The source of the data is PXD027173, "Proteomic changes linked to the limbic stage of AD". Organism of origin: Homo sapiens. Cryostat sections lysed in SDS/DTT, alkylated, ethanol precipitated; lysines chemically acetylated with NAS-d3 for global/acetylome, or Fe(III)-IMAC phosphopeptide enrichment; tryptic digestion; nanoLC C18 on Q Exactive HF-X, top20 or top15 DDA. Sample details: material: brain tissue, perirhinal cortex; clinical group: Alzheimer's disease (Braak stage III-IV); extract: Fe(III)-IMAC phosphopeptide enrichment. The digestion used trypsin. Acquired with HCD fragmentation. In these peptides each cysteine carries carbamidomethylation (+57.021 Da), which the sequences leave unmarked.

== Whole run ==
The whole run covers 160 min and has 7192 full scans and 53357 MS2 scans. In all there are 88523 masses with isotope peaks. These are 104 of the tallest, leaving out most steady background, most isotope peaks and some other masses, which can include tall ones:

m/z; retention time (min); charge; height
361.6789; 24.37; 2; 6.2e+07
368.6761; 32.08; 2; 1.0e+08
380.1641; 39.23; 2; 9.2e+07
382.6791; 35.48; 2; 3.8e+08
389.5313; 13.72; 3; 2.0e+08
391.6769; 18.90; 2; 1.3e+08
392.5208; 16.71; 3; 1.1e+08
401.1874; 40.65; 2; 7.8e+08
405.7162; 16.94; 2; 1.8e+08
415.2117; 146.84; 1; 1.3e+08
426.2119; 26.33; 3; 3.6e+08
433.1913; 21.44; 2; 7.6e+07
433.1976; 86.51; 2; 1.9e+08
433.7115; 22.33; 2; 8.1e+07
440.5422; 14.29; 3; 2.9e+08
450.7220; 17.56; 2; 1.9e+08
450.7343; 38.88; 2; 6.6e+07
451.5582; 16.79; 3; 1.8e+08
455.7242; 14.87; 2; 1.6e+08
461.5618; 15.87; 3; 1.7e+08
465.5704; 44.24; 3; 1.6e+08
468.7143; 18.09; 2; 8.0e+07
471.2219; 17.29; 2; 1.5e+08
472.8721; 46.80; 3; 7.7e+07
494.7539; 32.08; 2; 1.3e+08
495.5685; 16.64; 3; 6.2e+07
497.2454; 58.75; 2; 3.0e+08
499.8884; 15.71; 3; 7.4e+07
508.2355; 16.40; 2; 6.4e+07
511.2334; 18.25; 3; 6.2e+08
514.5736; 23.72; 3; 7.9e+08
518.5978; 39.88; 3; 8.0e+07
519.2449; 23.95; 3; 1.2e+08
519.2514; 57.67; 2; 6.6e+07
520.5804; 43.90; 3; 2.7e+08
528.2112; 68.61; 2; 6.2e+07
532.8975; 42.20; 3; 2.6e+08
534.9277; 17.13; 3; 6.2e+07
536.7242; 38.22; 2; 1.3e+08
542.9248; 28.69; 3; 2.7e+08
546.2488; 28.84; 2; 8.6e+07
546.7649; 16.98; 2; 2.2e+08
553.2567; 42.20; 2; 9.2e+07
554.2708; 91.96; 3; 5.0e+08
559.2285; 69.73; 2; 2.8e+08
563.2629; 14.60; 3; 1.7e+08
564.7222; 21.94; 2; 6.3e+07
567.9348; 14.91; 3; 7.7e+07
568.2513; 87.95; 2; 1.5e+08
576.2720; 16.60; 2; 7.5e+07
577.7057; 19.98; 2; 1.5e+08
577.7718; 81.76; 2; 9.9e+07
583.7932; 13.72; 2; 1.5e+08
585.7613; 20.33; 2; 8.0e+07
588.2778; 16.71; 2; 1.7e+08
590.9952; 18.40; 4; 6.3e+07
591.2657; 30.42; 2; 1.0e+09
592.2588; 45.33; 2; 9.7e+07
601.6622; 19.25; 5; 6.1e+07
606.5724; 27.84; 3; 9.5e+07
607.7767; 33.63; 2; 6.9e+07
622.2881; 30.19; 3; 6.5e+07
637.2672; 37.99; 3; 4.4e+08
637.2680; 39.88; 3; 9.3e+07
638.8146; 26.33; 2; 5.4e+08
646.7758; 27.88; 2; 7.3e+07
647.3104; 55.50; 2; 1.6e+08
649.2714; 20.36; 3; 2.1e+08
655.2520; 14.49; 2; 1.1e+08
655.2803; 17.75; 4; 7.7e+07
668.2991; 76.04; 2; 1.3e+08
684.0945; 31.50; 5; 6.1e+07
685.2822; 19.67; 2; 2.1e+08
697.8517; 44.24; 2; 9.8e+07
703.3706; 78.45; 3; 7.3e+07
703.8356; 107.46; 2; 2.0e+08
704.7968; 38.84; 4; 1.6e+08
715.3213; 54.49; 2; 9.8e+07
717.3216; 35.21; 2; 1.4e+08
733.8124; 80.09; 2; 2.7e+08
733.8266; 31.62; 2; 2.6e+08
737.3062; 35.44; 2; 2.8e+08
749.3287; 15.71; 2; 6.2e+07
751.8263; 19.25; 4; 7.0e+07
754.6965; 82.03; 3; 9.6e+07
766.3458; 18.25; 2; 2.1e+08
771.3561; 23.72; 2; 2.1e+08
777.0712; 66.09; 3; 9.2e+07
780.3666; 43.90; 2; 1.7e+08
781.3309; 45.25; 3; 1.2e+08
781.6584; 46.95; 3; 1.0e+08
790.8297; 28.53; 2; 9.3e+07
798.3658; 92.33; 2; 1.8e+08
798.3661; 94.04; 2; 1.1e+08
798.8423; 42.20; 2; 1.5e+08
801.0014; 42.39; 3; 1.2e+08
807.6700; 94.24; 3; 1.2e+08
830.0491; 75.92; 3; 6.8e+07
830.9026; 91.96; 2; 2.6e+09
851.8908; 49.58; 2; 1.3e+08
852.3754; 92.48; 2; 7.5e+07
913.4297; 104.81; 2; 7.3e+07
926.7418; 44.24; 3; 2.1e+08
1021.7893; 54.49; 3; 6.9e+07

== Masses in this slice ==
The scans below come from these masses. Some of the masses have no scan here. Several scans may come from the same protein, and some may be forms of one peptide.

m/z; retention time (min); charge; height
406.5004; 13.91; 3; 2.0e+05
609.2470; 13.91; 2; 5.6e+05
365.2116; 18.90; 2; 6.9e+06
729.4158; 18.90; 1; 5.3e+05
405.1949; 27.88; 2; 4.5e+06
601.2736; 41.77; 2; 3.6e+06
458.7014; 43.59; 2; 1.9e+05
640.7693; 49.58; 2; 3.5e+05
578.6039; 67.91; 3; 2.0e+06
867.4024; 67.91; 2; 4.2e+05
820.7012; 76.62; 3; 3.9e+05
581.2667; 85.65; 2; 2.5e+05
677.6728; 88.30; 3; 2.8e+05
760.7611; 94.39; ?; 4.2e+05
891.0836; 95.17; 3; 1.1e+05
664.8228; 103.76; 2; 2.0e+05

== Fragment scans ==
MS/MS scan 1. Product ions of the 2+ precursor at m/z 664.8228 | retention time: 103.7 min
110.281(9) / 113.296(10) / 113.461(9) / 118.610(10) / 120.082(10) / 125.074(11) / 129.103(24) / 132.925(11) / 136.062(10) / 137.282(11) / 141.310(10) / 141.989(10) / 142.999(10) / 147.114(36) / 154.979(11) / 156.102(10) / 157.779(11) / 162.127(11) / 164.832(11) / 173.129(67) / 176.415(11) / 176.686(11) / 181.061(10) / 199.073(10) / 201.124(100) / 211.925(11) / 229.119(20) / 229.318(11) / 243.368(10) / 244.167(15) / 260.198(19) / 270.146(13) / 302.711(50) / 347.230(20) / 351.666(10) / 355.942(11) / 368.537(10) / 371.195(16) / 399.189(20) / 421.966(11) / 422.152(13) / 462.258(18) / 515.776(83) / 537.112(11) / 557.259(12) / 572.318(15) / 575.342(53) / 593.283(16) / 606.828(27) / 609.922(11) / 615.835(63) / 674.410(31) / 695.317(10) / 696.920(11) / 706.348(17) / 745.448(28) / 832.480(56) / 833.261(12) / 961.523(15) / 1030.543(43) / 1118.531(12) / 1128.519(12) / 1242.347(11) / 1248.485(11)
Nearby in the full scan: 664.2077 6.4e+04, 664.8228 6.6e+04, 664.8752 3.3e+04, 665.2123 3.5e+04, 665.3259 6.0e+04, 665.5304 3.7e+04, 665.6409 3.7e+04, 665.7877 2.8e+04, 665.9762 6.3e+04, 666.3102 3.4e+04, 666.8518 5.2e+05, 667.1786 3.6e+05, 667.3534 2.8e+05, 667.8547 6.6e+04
Labelled peaks:
y1: 147.114
y2: 260.198
y3: 347.230
y4: 462.258
y5: 575.342
y6: 674.410
y7: 745.448
y8: 832.480
y9: 961.523
y10: 1128.519
b2: 201.124
y1-H2O: 129.103
y10-H3PO4: 1030.543
y10-H3PO4^2+: 515.776
y11-H3PO4^2+: 572.318
b3-H3PO4: 270.146
b4-H3PO4: 399.189
b6-H3PO4: 557.259
a2: 173.129
p-H3PO4^2+: 615.835
internal LD: 229.119
Assignment: SLS(+79.97)ESAVLDSIK [firm]

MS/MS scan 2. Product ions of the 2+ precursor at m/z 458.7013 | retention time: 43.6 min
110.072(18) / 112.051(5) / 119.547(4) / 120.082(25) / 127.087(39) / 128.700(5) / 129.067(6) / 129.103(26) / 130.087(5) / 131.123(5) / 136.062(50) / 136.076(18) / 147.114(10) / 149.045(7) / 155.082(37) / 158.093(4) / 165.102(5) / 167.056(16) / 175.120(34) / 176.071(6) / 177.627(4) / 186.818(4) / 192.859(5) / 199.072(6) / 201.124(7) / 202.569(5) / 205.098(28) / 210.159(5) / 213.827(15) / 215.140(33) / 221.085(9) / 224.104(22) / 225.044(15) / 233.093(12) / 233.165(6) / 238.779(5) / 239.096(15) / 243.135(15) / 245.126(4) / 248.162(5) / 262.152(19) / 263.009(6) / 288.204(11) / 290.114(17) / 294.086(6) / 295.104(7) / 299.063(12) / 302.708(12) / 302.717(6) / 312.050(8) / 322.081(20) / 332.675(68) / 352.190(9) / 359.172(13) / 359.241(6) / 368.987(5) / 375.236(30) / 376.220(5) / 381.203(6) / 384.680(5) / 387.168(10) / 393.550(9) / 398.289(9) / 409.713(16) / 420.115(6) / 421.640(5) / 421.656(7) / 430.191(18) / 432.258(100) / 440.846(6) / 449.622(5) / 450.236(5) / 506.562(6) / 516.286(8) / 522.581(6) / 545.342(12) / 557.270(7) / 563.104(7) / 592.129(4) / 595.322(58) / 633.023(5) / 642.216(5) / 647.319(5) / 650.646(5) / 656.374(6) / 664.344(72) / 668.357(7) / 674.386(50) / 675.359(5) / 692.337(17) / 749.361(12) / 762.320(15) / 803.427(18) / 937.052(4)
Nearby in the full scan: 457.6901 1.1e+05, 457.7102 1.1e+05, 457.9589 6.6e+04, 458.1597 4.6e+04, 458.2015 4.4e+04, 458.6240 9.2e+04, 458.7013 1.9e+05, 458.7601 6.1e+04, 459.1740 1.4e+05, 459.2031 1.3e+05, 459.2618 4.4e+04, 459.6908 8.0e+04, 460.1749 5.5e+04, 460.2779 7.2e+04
Labelled peaks:
y1: 175.120
y2: 262.152
y3: 375.236
y4: 432.258
y5: 595.322
y6: 762.320
y7^2+: 430.191
b2: 155.082
b3: 322.081
y1-NH3: 158.093
y2-NH3: 245.126
y6-H3PO4: 664.344
y6-H3PO4^2+: 332.675
y7-H3PO4^2+: 381.203
b3-H3PO4: 224.104
b4-H3PO4: 387.168
b6-H3PO4: 557.270
a2: 127.087
a3: 294.086
p-H3PO4^2+: 409.713
internal LS: 201.124
imm(Y): 136.076
Assignment: GPS(+79.97)YGLSR [firm]

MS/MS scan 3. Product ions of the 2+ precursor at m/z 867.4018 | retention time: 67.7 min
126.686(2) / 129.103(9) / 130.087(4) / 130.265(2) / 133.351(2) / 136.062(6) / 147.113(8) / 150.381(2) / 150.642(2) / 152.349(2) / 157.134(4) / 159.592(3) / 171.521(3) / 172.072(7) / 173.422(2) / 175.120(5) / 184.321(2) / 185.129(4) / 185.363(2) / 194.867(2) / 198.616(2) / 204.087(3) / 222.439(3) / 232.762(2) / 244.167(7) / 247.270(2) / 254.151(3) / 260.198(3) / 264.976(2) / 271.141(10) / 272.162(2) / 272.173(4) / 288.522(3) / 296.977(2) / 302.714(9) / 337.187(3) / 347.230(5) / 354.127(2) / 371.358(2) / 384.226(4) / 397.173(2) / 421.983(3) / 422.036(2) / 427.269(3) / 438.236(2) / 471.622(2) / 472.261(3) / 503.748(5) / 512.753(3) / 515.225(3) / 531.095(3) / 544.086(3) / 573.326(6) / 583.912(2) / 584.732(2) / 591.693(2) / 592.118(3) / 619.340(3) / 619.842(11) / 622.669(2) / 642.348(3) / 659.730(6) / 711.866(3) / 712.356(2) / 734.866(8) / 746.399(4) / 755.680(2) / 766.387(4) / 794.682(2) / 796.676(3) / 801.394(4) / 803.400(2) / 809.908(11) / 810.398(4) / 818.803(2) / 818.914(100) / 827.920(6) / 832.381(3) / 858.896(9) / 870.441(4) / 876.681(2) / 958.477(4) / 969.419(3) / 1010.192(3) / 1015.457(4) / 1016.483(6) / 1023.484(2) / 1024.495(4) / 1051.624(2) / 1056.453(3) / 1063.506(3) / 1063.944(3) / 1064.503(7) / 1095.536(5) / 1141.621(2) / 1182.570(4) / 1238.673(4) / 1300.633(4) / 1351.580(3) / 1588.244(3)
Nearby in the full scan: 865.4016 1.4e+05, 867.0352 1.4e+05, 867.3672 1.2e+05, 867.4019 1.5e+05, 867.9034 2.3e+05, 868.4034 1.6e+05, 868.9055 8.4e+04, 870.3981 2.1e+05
Labelled peaks:
y1: 147.113
y2: 260.198
y3: 347.230
y5: 573.326
b2: 172.072
b3: 271.141
b4: 384.226
b8: 766.387
y1-H2O: 129.103
y1-NH3: 130.087
y6-H3PO4: 642.348
y8-H3PO4: 870.441
b5-NH3: 438.236
b11-H3PO4: 1063.506
p-NH3^2+: 858.896
Assignment: GNVLASHSPMS(+79.97)PESIK [firm]

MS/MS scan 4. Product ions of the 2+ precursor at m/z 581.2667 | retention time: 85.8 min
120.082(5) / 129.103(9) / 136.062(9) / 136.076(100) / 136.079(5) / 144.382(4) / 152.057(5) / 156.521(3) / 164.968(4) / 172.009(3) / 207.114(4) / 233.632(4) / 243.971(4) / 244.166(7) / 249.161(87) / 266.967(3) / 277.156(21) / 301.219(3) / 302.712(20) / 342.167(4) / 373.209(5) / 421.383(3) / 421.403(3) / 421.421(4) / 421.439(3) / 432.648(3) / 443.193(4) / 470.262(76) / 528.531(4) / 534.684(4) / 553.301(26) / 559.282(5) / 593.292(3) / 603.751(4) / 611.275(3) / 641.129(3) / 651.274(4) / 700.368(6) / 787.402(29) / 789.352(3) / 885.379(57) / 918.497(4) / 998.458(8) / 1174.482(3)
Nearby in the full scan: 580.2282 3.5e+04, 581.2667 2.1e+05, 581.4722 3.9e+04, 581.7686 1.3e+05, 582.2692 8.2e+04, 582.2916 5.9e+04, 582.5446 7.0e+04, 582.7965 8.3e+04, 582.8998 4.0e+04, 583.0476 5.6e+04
Labelled peaks:
y3: 373.209
y4: 470.262
y5: 651.274
y7: 885.379
y7^2+: 443.193
y8: 998.458
b2: 277.156
y1-H2O: 129.103
y5-H3PO4: 553.301
y6-H3PO4: 700.368
y7-H3PO4: 787.402
a2: 249.161
imm(F): 120.082
imm(Y): 136.076
Assignment: YLSFT(+79.97)PPEK [firm]

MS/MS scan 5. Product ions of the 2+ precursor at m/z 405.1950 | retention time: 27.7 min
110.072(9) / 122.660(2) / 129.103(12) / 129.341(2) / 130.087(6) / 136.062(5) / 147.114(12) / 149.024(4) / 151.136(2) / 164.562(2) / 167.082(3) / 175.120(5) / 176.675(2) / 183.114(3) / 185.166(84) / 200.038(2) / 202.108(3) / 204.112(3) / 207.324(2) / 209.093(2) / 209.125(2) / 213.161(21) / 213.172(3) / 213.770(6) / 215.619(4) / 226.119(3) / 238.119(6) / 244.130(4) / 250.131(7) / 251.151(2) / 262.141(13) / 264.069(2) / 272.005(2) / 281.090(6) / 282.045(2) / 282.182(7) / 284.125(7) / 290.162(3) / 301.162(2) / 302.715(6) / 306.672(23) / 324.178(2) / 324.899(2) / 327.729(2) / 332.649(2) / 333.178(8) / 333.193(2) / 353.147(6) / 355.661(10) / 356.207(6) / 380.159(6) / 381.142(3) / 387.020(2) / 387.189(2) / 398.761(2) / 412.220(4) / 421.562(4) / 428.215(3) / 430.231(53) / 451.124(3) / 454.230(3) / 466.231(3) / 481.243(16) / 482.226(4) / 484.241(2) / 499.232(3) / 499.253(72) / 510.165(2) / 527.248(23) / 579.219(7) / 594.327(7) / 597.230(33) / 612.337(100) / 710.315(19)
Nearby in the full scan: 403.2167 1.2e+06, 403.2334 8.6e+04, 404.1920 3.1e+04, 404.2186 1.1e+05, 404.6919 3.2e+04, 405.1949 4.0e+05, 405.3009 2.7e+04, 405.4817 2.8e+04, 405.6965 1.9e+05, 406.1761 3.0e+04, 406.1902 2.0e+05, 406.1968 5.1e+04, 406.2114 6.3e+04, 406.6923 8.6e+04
Labelled peaks:
y1: 147.114
y2: 262.141
y3: 333.178
y4: 430.231
y4^2+: 215.619
y5: 597.230
y6: 710.315
y6^2+: 355.661
b2: 213.161
b3: 380.159
y1-H2O: 129.103
y1-NH3: 130.087
y2-H2O: 244.130
y4-H2O: 412.220
y5-H3PO4: 499.253
y5-H2O: 579.219
y5-H3PO4^2+: 250.131
y6-H3PO4: 612.337
y6-H3PO4^2+: 306.672
b3-H3PO4: 282.182
a2: 185.166
p-H3PO4^2+: 356.207
internal LS(+79.97): 281.090
internal PAD: 284.125
internal S(+79.97)PAD: 451.124
Assignment: VLS(+79.97)PADK [firm]

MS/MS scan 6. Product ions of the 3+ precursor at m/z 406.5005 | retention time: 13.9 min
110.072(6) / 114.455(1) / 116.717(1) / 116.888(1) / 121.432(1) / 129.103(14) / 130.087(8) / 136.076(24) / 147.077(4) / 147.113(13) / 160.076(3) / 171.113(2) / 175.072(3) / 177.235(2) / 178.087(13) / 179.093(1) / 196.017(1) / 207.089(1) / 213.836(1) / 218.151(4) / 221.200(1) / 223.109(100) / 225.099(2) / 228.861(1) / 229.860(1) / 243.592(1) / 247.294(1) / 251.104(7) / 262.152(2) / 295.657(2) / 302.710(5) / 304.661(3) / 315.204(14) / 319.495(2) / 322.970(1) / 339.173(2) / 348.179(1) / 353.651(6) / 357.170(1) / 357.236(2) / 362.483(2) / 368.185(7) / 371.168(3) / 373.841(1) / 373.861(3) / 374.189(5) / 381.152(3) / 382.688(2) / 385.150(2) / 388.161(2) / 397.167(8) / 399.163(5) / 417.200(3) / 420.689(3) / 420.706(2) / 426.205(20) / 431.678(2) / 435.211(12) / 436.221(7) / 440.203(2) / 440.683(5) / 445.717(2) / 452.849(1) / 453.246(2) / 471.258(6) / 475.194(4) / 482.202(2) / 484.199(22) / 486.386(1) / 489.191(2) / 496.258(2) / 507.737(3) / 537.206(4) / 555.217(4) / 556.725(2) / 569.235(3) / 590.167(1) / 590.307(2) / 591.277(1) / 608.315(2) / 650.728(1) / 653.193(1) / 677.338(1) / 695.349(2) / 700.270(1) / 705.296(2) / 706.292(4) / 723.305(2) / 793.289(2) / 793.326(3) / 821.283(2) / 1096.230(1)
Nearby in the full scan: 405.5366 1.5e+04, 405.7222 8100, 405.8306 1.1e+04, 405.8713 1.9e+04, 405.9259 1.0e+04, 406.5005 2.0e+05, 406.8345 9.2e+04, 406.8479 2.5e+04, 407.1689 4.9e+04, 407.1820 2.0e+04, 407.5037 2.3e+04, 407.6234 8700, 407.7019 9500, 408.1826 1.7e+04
Labelled peaks:
y1: 147.113
y2: 218.151
y3: 315.204
y4: 482.202
y5: 569.235
y6: 706.292
y6^2+: 353.651
y7: 793.326
y7^2+: 397.167
y8^2+: 440.683
y9^2+: 484.199
b2: 251.104
y1-H2O: 129.103
y1-NH3: 130.087
y5-H3PO4: 471.258
y6-H3PO4: 608.315
y6-H3PO4^2+: 304.661
y7-H3PO4: 695.349
y7-H3PO4^2+: 348.179
y7-H2O^2+: 388.161
y8-H2O^2+: 431.678
y9-H3PO4^2+: 435.211
y9-H2O^2+: 475.194
y10-H2O^2+: 556.725
a2: 223.109
p-H3PO4^3+: 373.841
internal SS-CO: 147.077
internal SS: 175.072
internal SH-H2O: 207.089
internal SH: 225.099
internal SSSH: 399.163
imm(H): 110.072
imm(Y): 136.076
Assignment: SYSSSHSS(+79.97)PAK [good]; else SYSSSHS(+79.97)SPAK [speculative]
The site of the modification is ambiguous.

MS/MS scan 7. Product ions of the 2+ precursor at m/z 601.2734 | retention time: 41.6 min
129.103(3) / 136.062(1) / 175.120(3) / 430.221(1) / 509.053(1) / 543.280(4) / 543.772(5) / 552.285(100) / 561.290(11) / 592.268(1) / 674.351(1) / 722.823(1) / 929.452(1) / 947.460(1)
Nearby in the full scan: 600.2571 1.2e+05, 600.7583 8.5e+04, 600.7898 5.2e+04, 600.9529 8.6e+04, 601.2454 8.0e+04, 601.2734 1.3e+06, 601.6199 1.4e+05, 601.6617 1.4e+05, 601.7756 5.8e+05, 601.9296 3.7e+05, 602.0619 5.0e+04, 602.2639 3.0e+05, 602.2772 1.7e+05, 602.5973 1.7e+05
Labelled peaks:
y1: 175.120
y5: 674.351
y8-H3PO4: 947.460
b4-H3PO4: 430.221
b8-H3PO4: 929.452
p-H3PO4^2+: 552.285
p-H2O^2+: 592.268
Assignment: RGFS(+79.97)EEQLR [good]

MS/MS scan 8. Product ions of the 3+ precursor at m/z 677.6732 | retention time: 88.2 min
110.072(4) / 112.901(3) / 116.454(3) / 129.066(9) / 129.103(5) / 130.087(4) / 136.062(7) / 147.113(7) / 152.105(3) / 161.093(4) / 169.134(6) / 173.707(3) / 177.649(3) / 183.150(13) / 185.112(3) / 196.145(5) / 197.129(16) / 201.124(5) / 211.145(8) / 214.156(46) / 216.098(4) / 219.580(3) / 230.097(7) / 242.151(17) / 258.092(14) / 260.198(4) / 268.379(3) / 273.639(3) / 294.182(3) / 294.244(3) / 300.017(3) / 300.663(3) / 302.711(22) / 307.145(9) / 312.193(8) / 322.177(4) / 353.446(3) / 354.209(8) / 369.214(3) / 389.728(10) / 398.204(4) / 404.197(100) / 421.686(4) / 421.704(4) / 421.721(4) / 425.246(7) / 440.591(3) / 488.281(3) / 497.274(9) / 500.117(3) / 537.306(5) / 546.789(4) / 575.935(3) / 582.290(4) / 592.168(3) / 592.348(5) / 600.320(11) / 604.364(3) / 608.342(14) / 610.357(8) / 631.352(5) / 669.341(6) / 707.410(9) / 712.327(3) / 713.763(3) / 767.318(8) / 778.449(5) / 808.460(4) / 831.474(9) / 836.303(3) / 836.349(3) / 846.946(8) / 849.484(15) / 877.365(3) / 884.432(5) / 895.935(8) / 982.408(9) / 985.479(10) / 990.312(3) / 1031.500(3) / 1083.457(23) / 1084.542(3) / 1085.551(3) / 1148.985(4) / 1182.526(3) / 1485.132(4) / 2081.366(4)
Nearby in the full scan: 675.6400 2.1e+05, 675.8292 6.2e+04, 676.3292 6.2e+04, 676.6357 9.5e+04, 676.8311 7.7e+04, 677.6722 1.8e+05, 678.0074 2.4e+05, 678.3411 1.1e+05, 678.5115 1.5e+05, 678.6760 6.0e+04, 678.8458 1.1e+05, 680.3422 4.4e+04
Labelled peaks:
y1: 147.113
y2: 307.145
y3: 404.197
y5: 600.320
y5^2+: 300.663
y6: 767.318
y8: 982.408
y9: 1083.457
y10: 1182.526
b2: 242.151
b6: 610.357
b7: 707.410
b8: 778.449
b9: 849.484
y1-H2O: 129.103
y1-NH3: 130.087
y6-H3PO4: 669.341
y7-H2O: 877.365
y8-H3PO4: 884.432
y9-H3PO4: 985.479
y10-H3PO4: 1084.542
b3-NH3: 322.177
b6-H2O: 592.348
b9-H2O: 831.474
a2: 214.156
internal PV-CO: 169.134
internal IP-CO: 183.150
internal PV: 197.129
internal VT: 201.124
internal IP: 211.145
internal SQ: 216.098
internal PC-CO: 230.097
internal PC: 258.092
internal PVP: 294.182
internal PIT: 312.193
internal PITG: 369.214
internal PITGPA: 537.306
y10-H3PO4 13C: 1085.551
Assignment: QIPITGPAAVTSQS(+79.97)PVPCK [firm]

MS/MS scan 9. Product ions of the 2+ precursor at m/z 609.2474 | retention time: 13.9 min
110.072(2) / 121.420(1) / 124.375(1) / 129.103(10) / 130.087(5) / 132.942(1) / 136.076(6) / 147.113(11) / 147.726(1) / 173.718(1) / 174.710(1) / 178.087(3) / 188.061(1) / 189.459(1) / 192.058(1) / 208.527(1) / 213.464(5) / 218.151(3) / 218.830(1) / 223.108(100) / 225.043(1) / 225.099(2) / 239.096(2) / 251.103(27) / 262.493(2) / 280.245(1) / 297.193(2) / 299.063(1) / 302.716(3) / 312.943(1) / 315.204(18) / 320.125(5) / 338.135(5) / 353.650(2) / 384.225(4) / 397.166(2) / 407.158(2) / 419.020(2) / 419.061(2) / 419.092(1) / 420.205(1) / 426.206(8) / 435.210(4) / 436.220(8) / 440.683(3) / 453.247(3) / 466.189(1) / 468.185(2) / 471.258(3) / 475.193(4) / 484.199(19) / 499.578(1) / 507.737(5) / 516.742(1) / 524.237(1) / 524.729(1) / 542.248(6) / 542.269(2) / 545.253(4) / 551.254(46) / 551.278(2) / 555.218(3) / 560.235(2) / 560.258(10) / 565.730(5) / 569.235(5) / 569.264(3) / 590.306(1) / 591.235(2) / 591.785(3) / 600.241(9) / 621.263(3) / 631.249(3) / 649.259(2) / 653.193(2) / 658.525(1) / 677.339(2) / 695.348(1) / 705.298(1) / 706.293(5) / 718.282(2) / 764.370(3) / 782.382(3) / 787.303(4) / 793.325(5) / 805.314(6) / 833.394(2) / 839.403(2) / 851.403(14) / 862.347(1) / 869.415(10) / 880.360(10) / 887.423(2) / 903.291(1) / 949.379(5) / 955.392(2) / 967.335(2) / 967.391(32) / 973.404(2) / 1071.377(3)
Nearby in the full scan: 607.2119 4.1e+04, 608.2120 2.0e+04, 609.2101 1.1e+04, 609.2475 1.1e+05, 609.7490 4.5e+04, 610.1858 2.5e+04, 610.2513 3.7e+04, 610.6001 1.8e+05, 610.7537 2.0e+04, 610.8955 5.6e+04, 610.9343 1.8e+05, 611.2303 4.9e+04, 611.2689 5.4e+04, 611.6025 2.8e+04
Same neutral mass as scan 6, at another charge and at about the same time. Recurring here: that scan's y3, y5, y6, y6^2+, y7, y7^2+, y8^2+ and y9^2+.
Labelled peaks:
y1: 147.113
y2: 218.151
y3: 315.204
y5: 569.235
y6: 706.293
y6^2+: 353.650
y7: 793.325
y7^2+: 397.166
y8: 880.360
y8^2+: 440.683
y9: 967.391
y9^2+: 484.199
y10^2+: 565.730
b2: 251.103
b3: 338.135
b6: 649.259
b8: 903.291
b10: 1071.377
y1-H2O: 129.103
y1-NH3: 130.087
y3-H2O: 297.193
y4-H3PO4: 384.225
y5-H3PO4: 471.258
y7-H3PO4: 695.348
y8-H3PO4: 782.382
y8-H2O: 862.347
y9-H3PO4: 869.415
y9-H2O: 949.379
y9-H3PO4^2+: 435.210
y9-H2O^2+: 475.193
y10-H3PO4^2+: 516.742
b3-H2O: 320.125
b4-H2O: 407.158
b6-H2O: 631.249
b7-H2O: 718.282
b8-H3PO4: 805.314
b10-H3PO4: 973.404
a2: 223.108
a6: 621.263
p-H3PO4^2+: 560.258
p-H2O^2+: 600.241
internal SH: 225.099
imm(H): 110.072
imm(Y): 136.076
Assignment: SYSSSHSS(+79.97)PAK [good]; else SYSSSHS(+79.97)SPAK [speculative]
The site of the modification is ambiguous.

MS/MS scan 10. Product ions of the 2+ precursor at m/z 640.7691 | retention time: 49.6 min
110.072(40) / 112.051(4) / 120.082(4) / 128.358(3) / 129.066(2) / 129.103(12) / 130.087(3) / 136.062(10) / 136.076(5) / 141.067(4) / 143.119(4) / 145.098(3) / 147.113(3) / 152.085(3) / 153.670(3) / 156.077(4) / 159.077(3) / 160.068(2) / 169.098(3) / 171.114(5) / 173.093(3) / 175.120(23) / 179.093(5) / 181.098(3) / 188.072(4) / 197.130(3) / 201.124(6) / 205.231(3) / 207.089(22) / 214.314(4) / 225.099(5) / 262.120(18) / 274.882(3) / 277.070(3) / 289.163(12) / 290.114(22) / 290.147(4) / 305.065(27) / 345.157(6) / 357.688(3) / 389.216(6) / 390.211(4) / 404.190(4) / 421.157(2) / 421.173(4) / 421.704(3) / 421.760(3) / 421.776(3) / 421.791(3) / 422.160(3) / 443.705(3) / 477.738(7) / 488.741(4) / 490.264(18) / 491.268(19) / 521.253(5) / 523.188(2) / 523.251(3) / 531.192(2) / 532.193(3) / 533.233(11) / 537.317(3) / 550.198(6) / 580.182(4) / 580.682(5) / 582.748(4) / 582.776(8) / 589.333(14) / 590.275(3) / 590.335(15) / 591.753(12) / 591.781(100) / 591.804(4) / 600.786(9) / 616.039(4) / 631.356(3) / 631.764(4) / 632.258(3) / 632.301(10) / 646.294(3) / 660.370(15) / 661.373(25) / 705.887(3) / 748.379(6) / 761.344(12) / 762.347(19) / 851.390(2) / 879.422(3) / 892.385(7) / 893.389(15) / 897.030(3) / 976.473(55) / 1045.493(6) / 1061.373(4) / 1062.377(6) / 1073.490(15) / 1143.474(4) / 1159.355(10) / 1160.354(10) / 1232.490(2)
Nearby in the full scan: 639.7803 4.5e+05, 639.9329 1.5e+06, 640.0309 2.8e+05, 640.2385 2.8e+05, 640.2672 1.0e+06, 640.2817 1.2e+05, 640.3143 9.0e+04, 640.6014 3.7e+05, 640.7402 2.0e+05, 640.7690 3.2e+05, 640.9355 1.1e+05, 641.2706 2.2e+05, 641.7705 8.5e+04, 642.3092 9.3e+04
Labelled peaks:
y1: 175.120
y4: 390.211
y5: 521.253
y7: 748.379
y8: 879.422
y9: 976.473
y9^2+: 488.741
y10: 1143.474
b2: 305.065
y10-H3PO4: 1045.493
y10-H3PO4^2+: 523.251
b2-H3PO4: 207.089
a2: 277.070
p-H3PO4^2+: 591.781
p-H2O^2+: 631.764
p-NH3^2+: 632.258
imm(H): 110.072
Assignment: HS(+79.97)PMNLMGTGR [firm]

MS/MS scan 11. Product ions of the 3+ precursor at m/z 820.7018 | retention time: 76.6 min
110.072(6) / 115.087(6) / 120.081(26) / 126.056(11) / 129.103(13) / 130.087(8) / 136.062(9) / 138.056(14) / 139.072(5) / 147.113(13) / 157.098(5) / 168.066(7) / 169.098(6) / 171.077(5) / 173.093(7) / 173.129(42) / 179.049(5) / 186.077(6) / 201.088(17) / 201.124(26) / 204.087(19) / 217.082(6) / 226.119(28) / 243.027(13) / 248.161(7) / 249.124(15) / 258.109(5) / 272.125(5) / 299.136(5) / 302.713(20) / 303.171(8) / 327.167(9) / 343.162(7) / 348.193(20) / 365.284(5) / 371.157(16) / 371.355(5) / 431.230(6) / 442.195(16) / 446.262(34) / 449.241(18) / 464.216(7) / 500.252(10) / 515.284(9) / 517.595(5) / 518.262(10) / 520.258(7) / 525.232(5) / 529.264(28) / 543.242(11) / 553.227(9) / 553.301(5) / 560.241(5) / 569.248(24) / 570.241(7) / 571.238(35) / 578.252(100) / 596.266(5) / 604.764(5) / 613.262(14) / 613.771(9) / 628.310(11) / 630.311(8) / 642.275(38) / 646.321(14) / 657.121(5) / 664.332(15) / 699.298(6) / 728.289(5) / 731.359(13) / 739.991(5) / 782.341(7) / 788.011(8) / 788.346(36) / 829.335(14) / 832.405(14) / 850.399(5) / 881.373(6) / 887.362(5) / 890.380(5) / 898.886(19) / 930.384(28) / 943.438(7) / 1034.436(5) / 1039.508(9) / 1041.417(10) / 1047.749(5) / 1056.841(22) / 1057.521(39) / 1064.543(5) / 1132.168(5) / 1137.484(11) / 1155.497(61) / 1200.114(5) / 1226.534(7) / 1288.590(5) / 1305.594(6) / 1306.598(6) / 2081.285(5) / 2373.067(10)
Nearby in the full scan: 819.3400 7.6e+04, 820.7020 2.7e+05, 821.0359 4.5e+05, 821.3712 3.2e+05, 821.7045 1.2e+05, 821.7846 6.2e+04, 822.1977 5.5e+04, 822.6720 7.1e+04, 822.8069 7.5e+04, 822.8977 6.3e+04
Labelled peaks:
y1: 147.113
y2: 248.161
y4: 446.262
y5: 613.262
y6: 728.289
y7: 829.335
y8: 930.384
y10: 1155.497
y10^2+: 578.252
y11: 1226.534
y11^2+: 613.771
y17^2+: 898.886
y22: 2373.067
b2: 201.124
b3: 348.193
b4: 449.241
b6: 664.332
b13: 1305.594
y1-H2O: 129.103
y1-NH3: 130.087
y5-H3PO4: 515.284
y6-H3PO4: 630.311
y7-H3PO4: 731.359
y8-H3PO4: 832.405
y9-NH3: 1041.417
y10-H3PO4: 1057.521
y10-H2O: 1137.484
y10-H3PO4^2+: 529.264
y10-H2O^2+: 569.248
y11-H2O^2+: 604.764
y17-NH3^2+: 890.380
b4-H2O: 431.230
b5-H2O: 518.262
b6-H2O: 646.321
a2: 173.129
internal AP: 169.098
internal EA-CO: 173.093
internal EA: 201.088
internal TD: 217.082
internal QP: 226.119
internal FT: 249.124
internal GEA: 258.109
internal AEA: 272.125
internal PQT: 327.167
internal PSGE: 371.157
internal PSGEA: 442.195
internal FTSQ: 464.216
internal PQTTD: 543.242
internal PSGEAE: 571.238
imm(F): 120.081
b13 13C: 1306.598
Assignment: SLFTSQPSGEAEAPQTTDS(+79.97)PTTK [firm]

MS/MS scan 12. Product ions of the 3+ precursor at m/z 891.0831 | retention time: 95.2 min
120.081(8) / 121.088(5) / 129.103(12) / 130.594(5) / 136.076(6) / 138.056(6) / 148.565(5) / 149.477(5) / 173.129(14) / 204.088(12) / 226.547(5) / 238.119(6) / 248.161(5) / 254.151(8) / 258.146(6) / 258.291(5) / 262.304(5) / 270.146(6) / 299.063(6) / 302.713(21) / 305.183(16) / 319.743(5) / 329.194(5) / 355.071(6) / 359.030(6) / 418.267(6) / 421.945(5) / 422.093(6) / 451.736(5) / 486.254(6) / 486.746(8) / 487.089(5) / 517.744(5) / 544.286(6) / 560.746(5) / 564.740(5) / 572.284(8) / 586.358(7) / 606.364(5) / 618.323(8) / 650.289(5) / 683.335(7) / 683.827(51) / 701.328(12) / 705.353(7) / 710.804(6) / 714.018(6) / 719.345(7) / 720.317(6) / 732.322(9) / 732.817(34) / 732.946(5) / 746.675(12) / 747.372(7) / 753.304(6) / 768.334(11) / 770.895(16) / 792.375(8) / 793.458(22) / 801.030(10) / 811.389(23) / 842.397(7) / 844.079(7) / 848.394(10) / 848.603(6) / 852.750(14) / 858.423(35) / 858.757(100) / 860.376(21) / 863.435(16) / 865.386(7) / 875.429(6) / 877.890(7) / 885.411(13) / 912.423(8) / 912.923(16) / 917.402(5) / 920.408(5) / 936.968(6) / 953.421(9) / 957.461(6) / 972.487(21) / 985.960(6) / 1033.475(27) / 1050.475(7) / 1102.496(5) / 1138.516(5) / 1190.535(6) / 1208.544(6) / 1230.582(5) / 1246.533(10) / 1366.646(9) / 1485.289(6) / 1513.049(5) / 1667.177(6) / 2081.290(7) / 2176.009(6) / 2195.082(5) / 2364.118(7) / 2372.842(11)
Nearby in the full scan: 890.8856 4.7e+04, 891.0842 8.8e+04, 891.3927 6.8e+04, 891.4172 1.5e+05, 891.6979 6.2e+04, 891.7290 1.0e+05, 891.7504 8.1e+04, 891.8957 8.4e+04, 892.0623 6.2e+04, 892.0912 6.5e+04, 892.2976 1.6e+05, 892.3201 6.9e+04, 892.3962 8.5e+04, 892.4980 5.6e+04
Labelled peaks:
y6: 618.323
y7: 705.353
y8: 865.386
y10: 1033.475
y17^2+: 912.423
y18^2+: 985.960
y19^2+: 1050.475
b5: 572.284
b6: 701.328
b7: 848.394
b11: 1230.582
y11-H3PO4: 1102.496
y17-H3PO4^2+: 863.435
y18-H3PO4^2+: 936.968
b3-H2O: 254.151
b14-H3PO4^2+: 770.895
a5: 544.286
p-H3PO4^3+: 858.423
p-NH3^3+: 885.411
imm(F): 120.081
imm(Y): 136.076
p-H3PO4^3+ 13C: 858.757
y17^2+ 13C: 912.923
Assignment: ASLYHEFPGLDKLS(+79.97)PACSGTSTPR [good]

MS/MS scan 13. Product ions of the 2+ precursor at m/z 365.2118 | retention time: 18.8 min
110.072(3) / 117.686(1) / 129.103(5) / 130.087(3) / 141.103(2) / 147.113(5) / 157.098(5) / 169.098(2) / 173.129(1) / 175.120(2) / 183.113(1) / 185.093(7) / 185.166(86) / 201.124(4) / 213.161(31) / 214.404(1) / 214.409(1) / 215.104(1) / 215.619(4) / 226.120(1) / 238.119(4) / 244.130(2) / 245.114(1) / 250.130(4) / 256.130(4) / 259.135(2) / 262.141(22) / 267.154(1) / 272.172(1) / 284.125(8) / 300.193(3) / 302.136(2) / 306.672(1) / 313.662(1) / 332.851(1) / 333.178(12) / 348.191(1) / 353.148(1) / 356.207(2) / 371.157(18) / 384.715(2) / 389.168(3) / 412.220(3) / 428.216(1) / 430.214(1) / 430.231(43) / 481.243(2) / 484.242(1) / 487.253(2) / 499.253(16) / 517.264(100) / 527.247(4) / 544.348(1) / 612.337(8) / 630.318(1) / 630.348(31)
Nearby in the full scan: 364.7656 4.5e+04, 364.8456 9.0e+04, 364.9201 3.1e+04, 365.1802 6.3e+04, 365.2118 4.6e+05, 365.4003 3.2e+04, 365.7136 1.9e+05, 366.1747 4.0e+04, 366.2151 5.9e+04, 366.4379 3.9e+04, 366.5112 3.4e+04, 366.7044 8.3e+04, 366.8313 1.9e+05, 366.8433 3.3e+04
Compared with scan 5, the neutral mass is about 79.97 Da lighter. The peaks in common include that scan's b2, y1, y2, y3, y4 and y4^2+. Shifted by that mass: scan 5's b3 to 300.193, y5 to 517.264, y6 to 630.348.
Labelled peaks:
y1: 147.113
y2: 262.141
y3: 333.178
y4: 430.231
y4^2+: 215.619
y5: 517.264
y5^2+: 259.135
y6: 630.348
b2: 213.161
b3: 300.193
y1-H2O: 129.103
y1-NH3: 130.087
y2-H2O: 244.130
y2-NH3: 245.114
y4-H2O: 412.220
y5-H2O: 499.253
y5-H2O^2+: 250.130
y6-H2O: 612.337
y6-H2O^2+: 306.672
a2: 185.166
p-H2O^2+: 356.207
internal PA-CO: 141.103
internal SP-CO: 157.098
internal PA: 169.098
internal LS-CO: 173.129
internal LS-H2O: 183.113
internal SP: 185.093
internal LS: 201.124
internal SPA-H2O: 238.119
internal SPA: 256.130
internal PAD: 284.125
internal SPAD: 371.157
Assignment: VLSPADK [firm]

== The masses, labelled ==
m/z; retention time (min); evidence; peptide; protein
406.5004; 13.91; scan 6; SYSSSHSS(+79.97)PAK (site uncertain); PEAK1
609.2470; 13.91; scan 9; SYSSSHSS(+79.97)PAK (site uncertain); PEAK1
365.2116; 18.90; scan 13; VLSPADK; HBA1 (or a close relative)
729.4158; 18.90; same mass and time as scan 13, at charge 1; VLSPADK; HBA1 (or a close relative)
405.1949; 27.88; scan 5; VLS(+79.97)PADK; HBA1 (or a close relative)
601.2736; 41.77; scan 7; RGFS(+79.97)EEQLR; TAGLN3
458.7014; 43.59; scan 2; GPS(+79.97)YGLSR; TAGLN3
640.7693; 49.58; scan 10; HS(+79.97)PMNLMGTGR; DOCK3
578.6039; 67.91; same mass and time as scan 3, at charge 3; GNVLASHSPMS(+79.97)PESIK; DOCK3
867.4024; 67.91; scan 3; GNVLASHSPMS(+79.97)PESIK; DOCK3
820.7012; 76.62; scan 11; SLFTSQPSGEAEAPQTTDS(+79.97)PTTK; PEAK1
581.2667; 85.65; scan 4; YLSFT(+79.97)PPEK; PAK2
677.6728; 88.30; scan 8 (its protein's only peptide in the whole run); QIPITGPAAVTSQS(+79.97)PVPCK; RMC1 (rests on one peptide)
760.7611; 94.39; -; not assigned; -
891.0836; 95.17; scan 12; ASLYHEFPGLDKLS(+79.97)PACSGTSTPR; DOCK3
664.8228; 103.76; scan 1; SLS(+79.97)ESAVLDSIK; DOCK3

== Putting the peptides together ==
- Scans 1, 3, 10 and 12: 4 peptides of Dedicator of cytokinesis protein 3 (DOCK3, Q8IZD9). These scans cover residues 1624-1663, 1668-1678 and 1938-1949 of its 2030 residues.
- Scans 2 and 7: 2 peptides of Transgelin-3 (TAGLN3, Q9UI15). These scans cover residues 5-12 and 160-168 of its 199 residues.
- Scans 6, 9 and 11: 2 peptides of Inactive tyrosine-protein kinase PEAK1 (PEAK1, Q9H792). These scans cover residues 723-733 and 819-841 of its 1746 residues.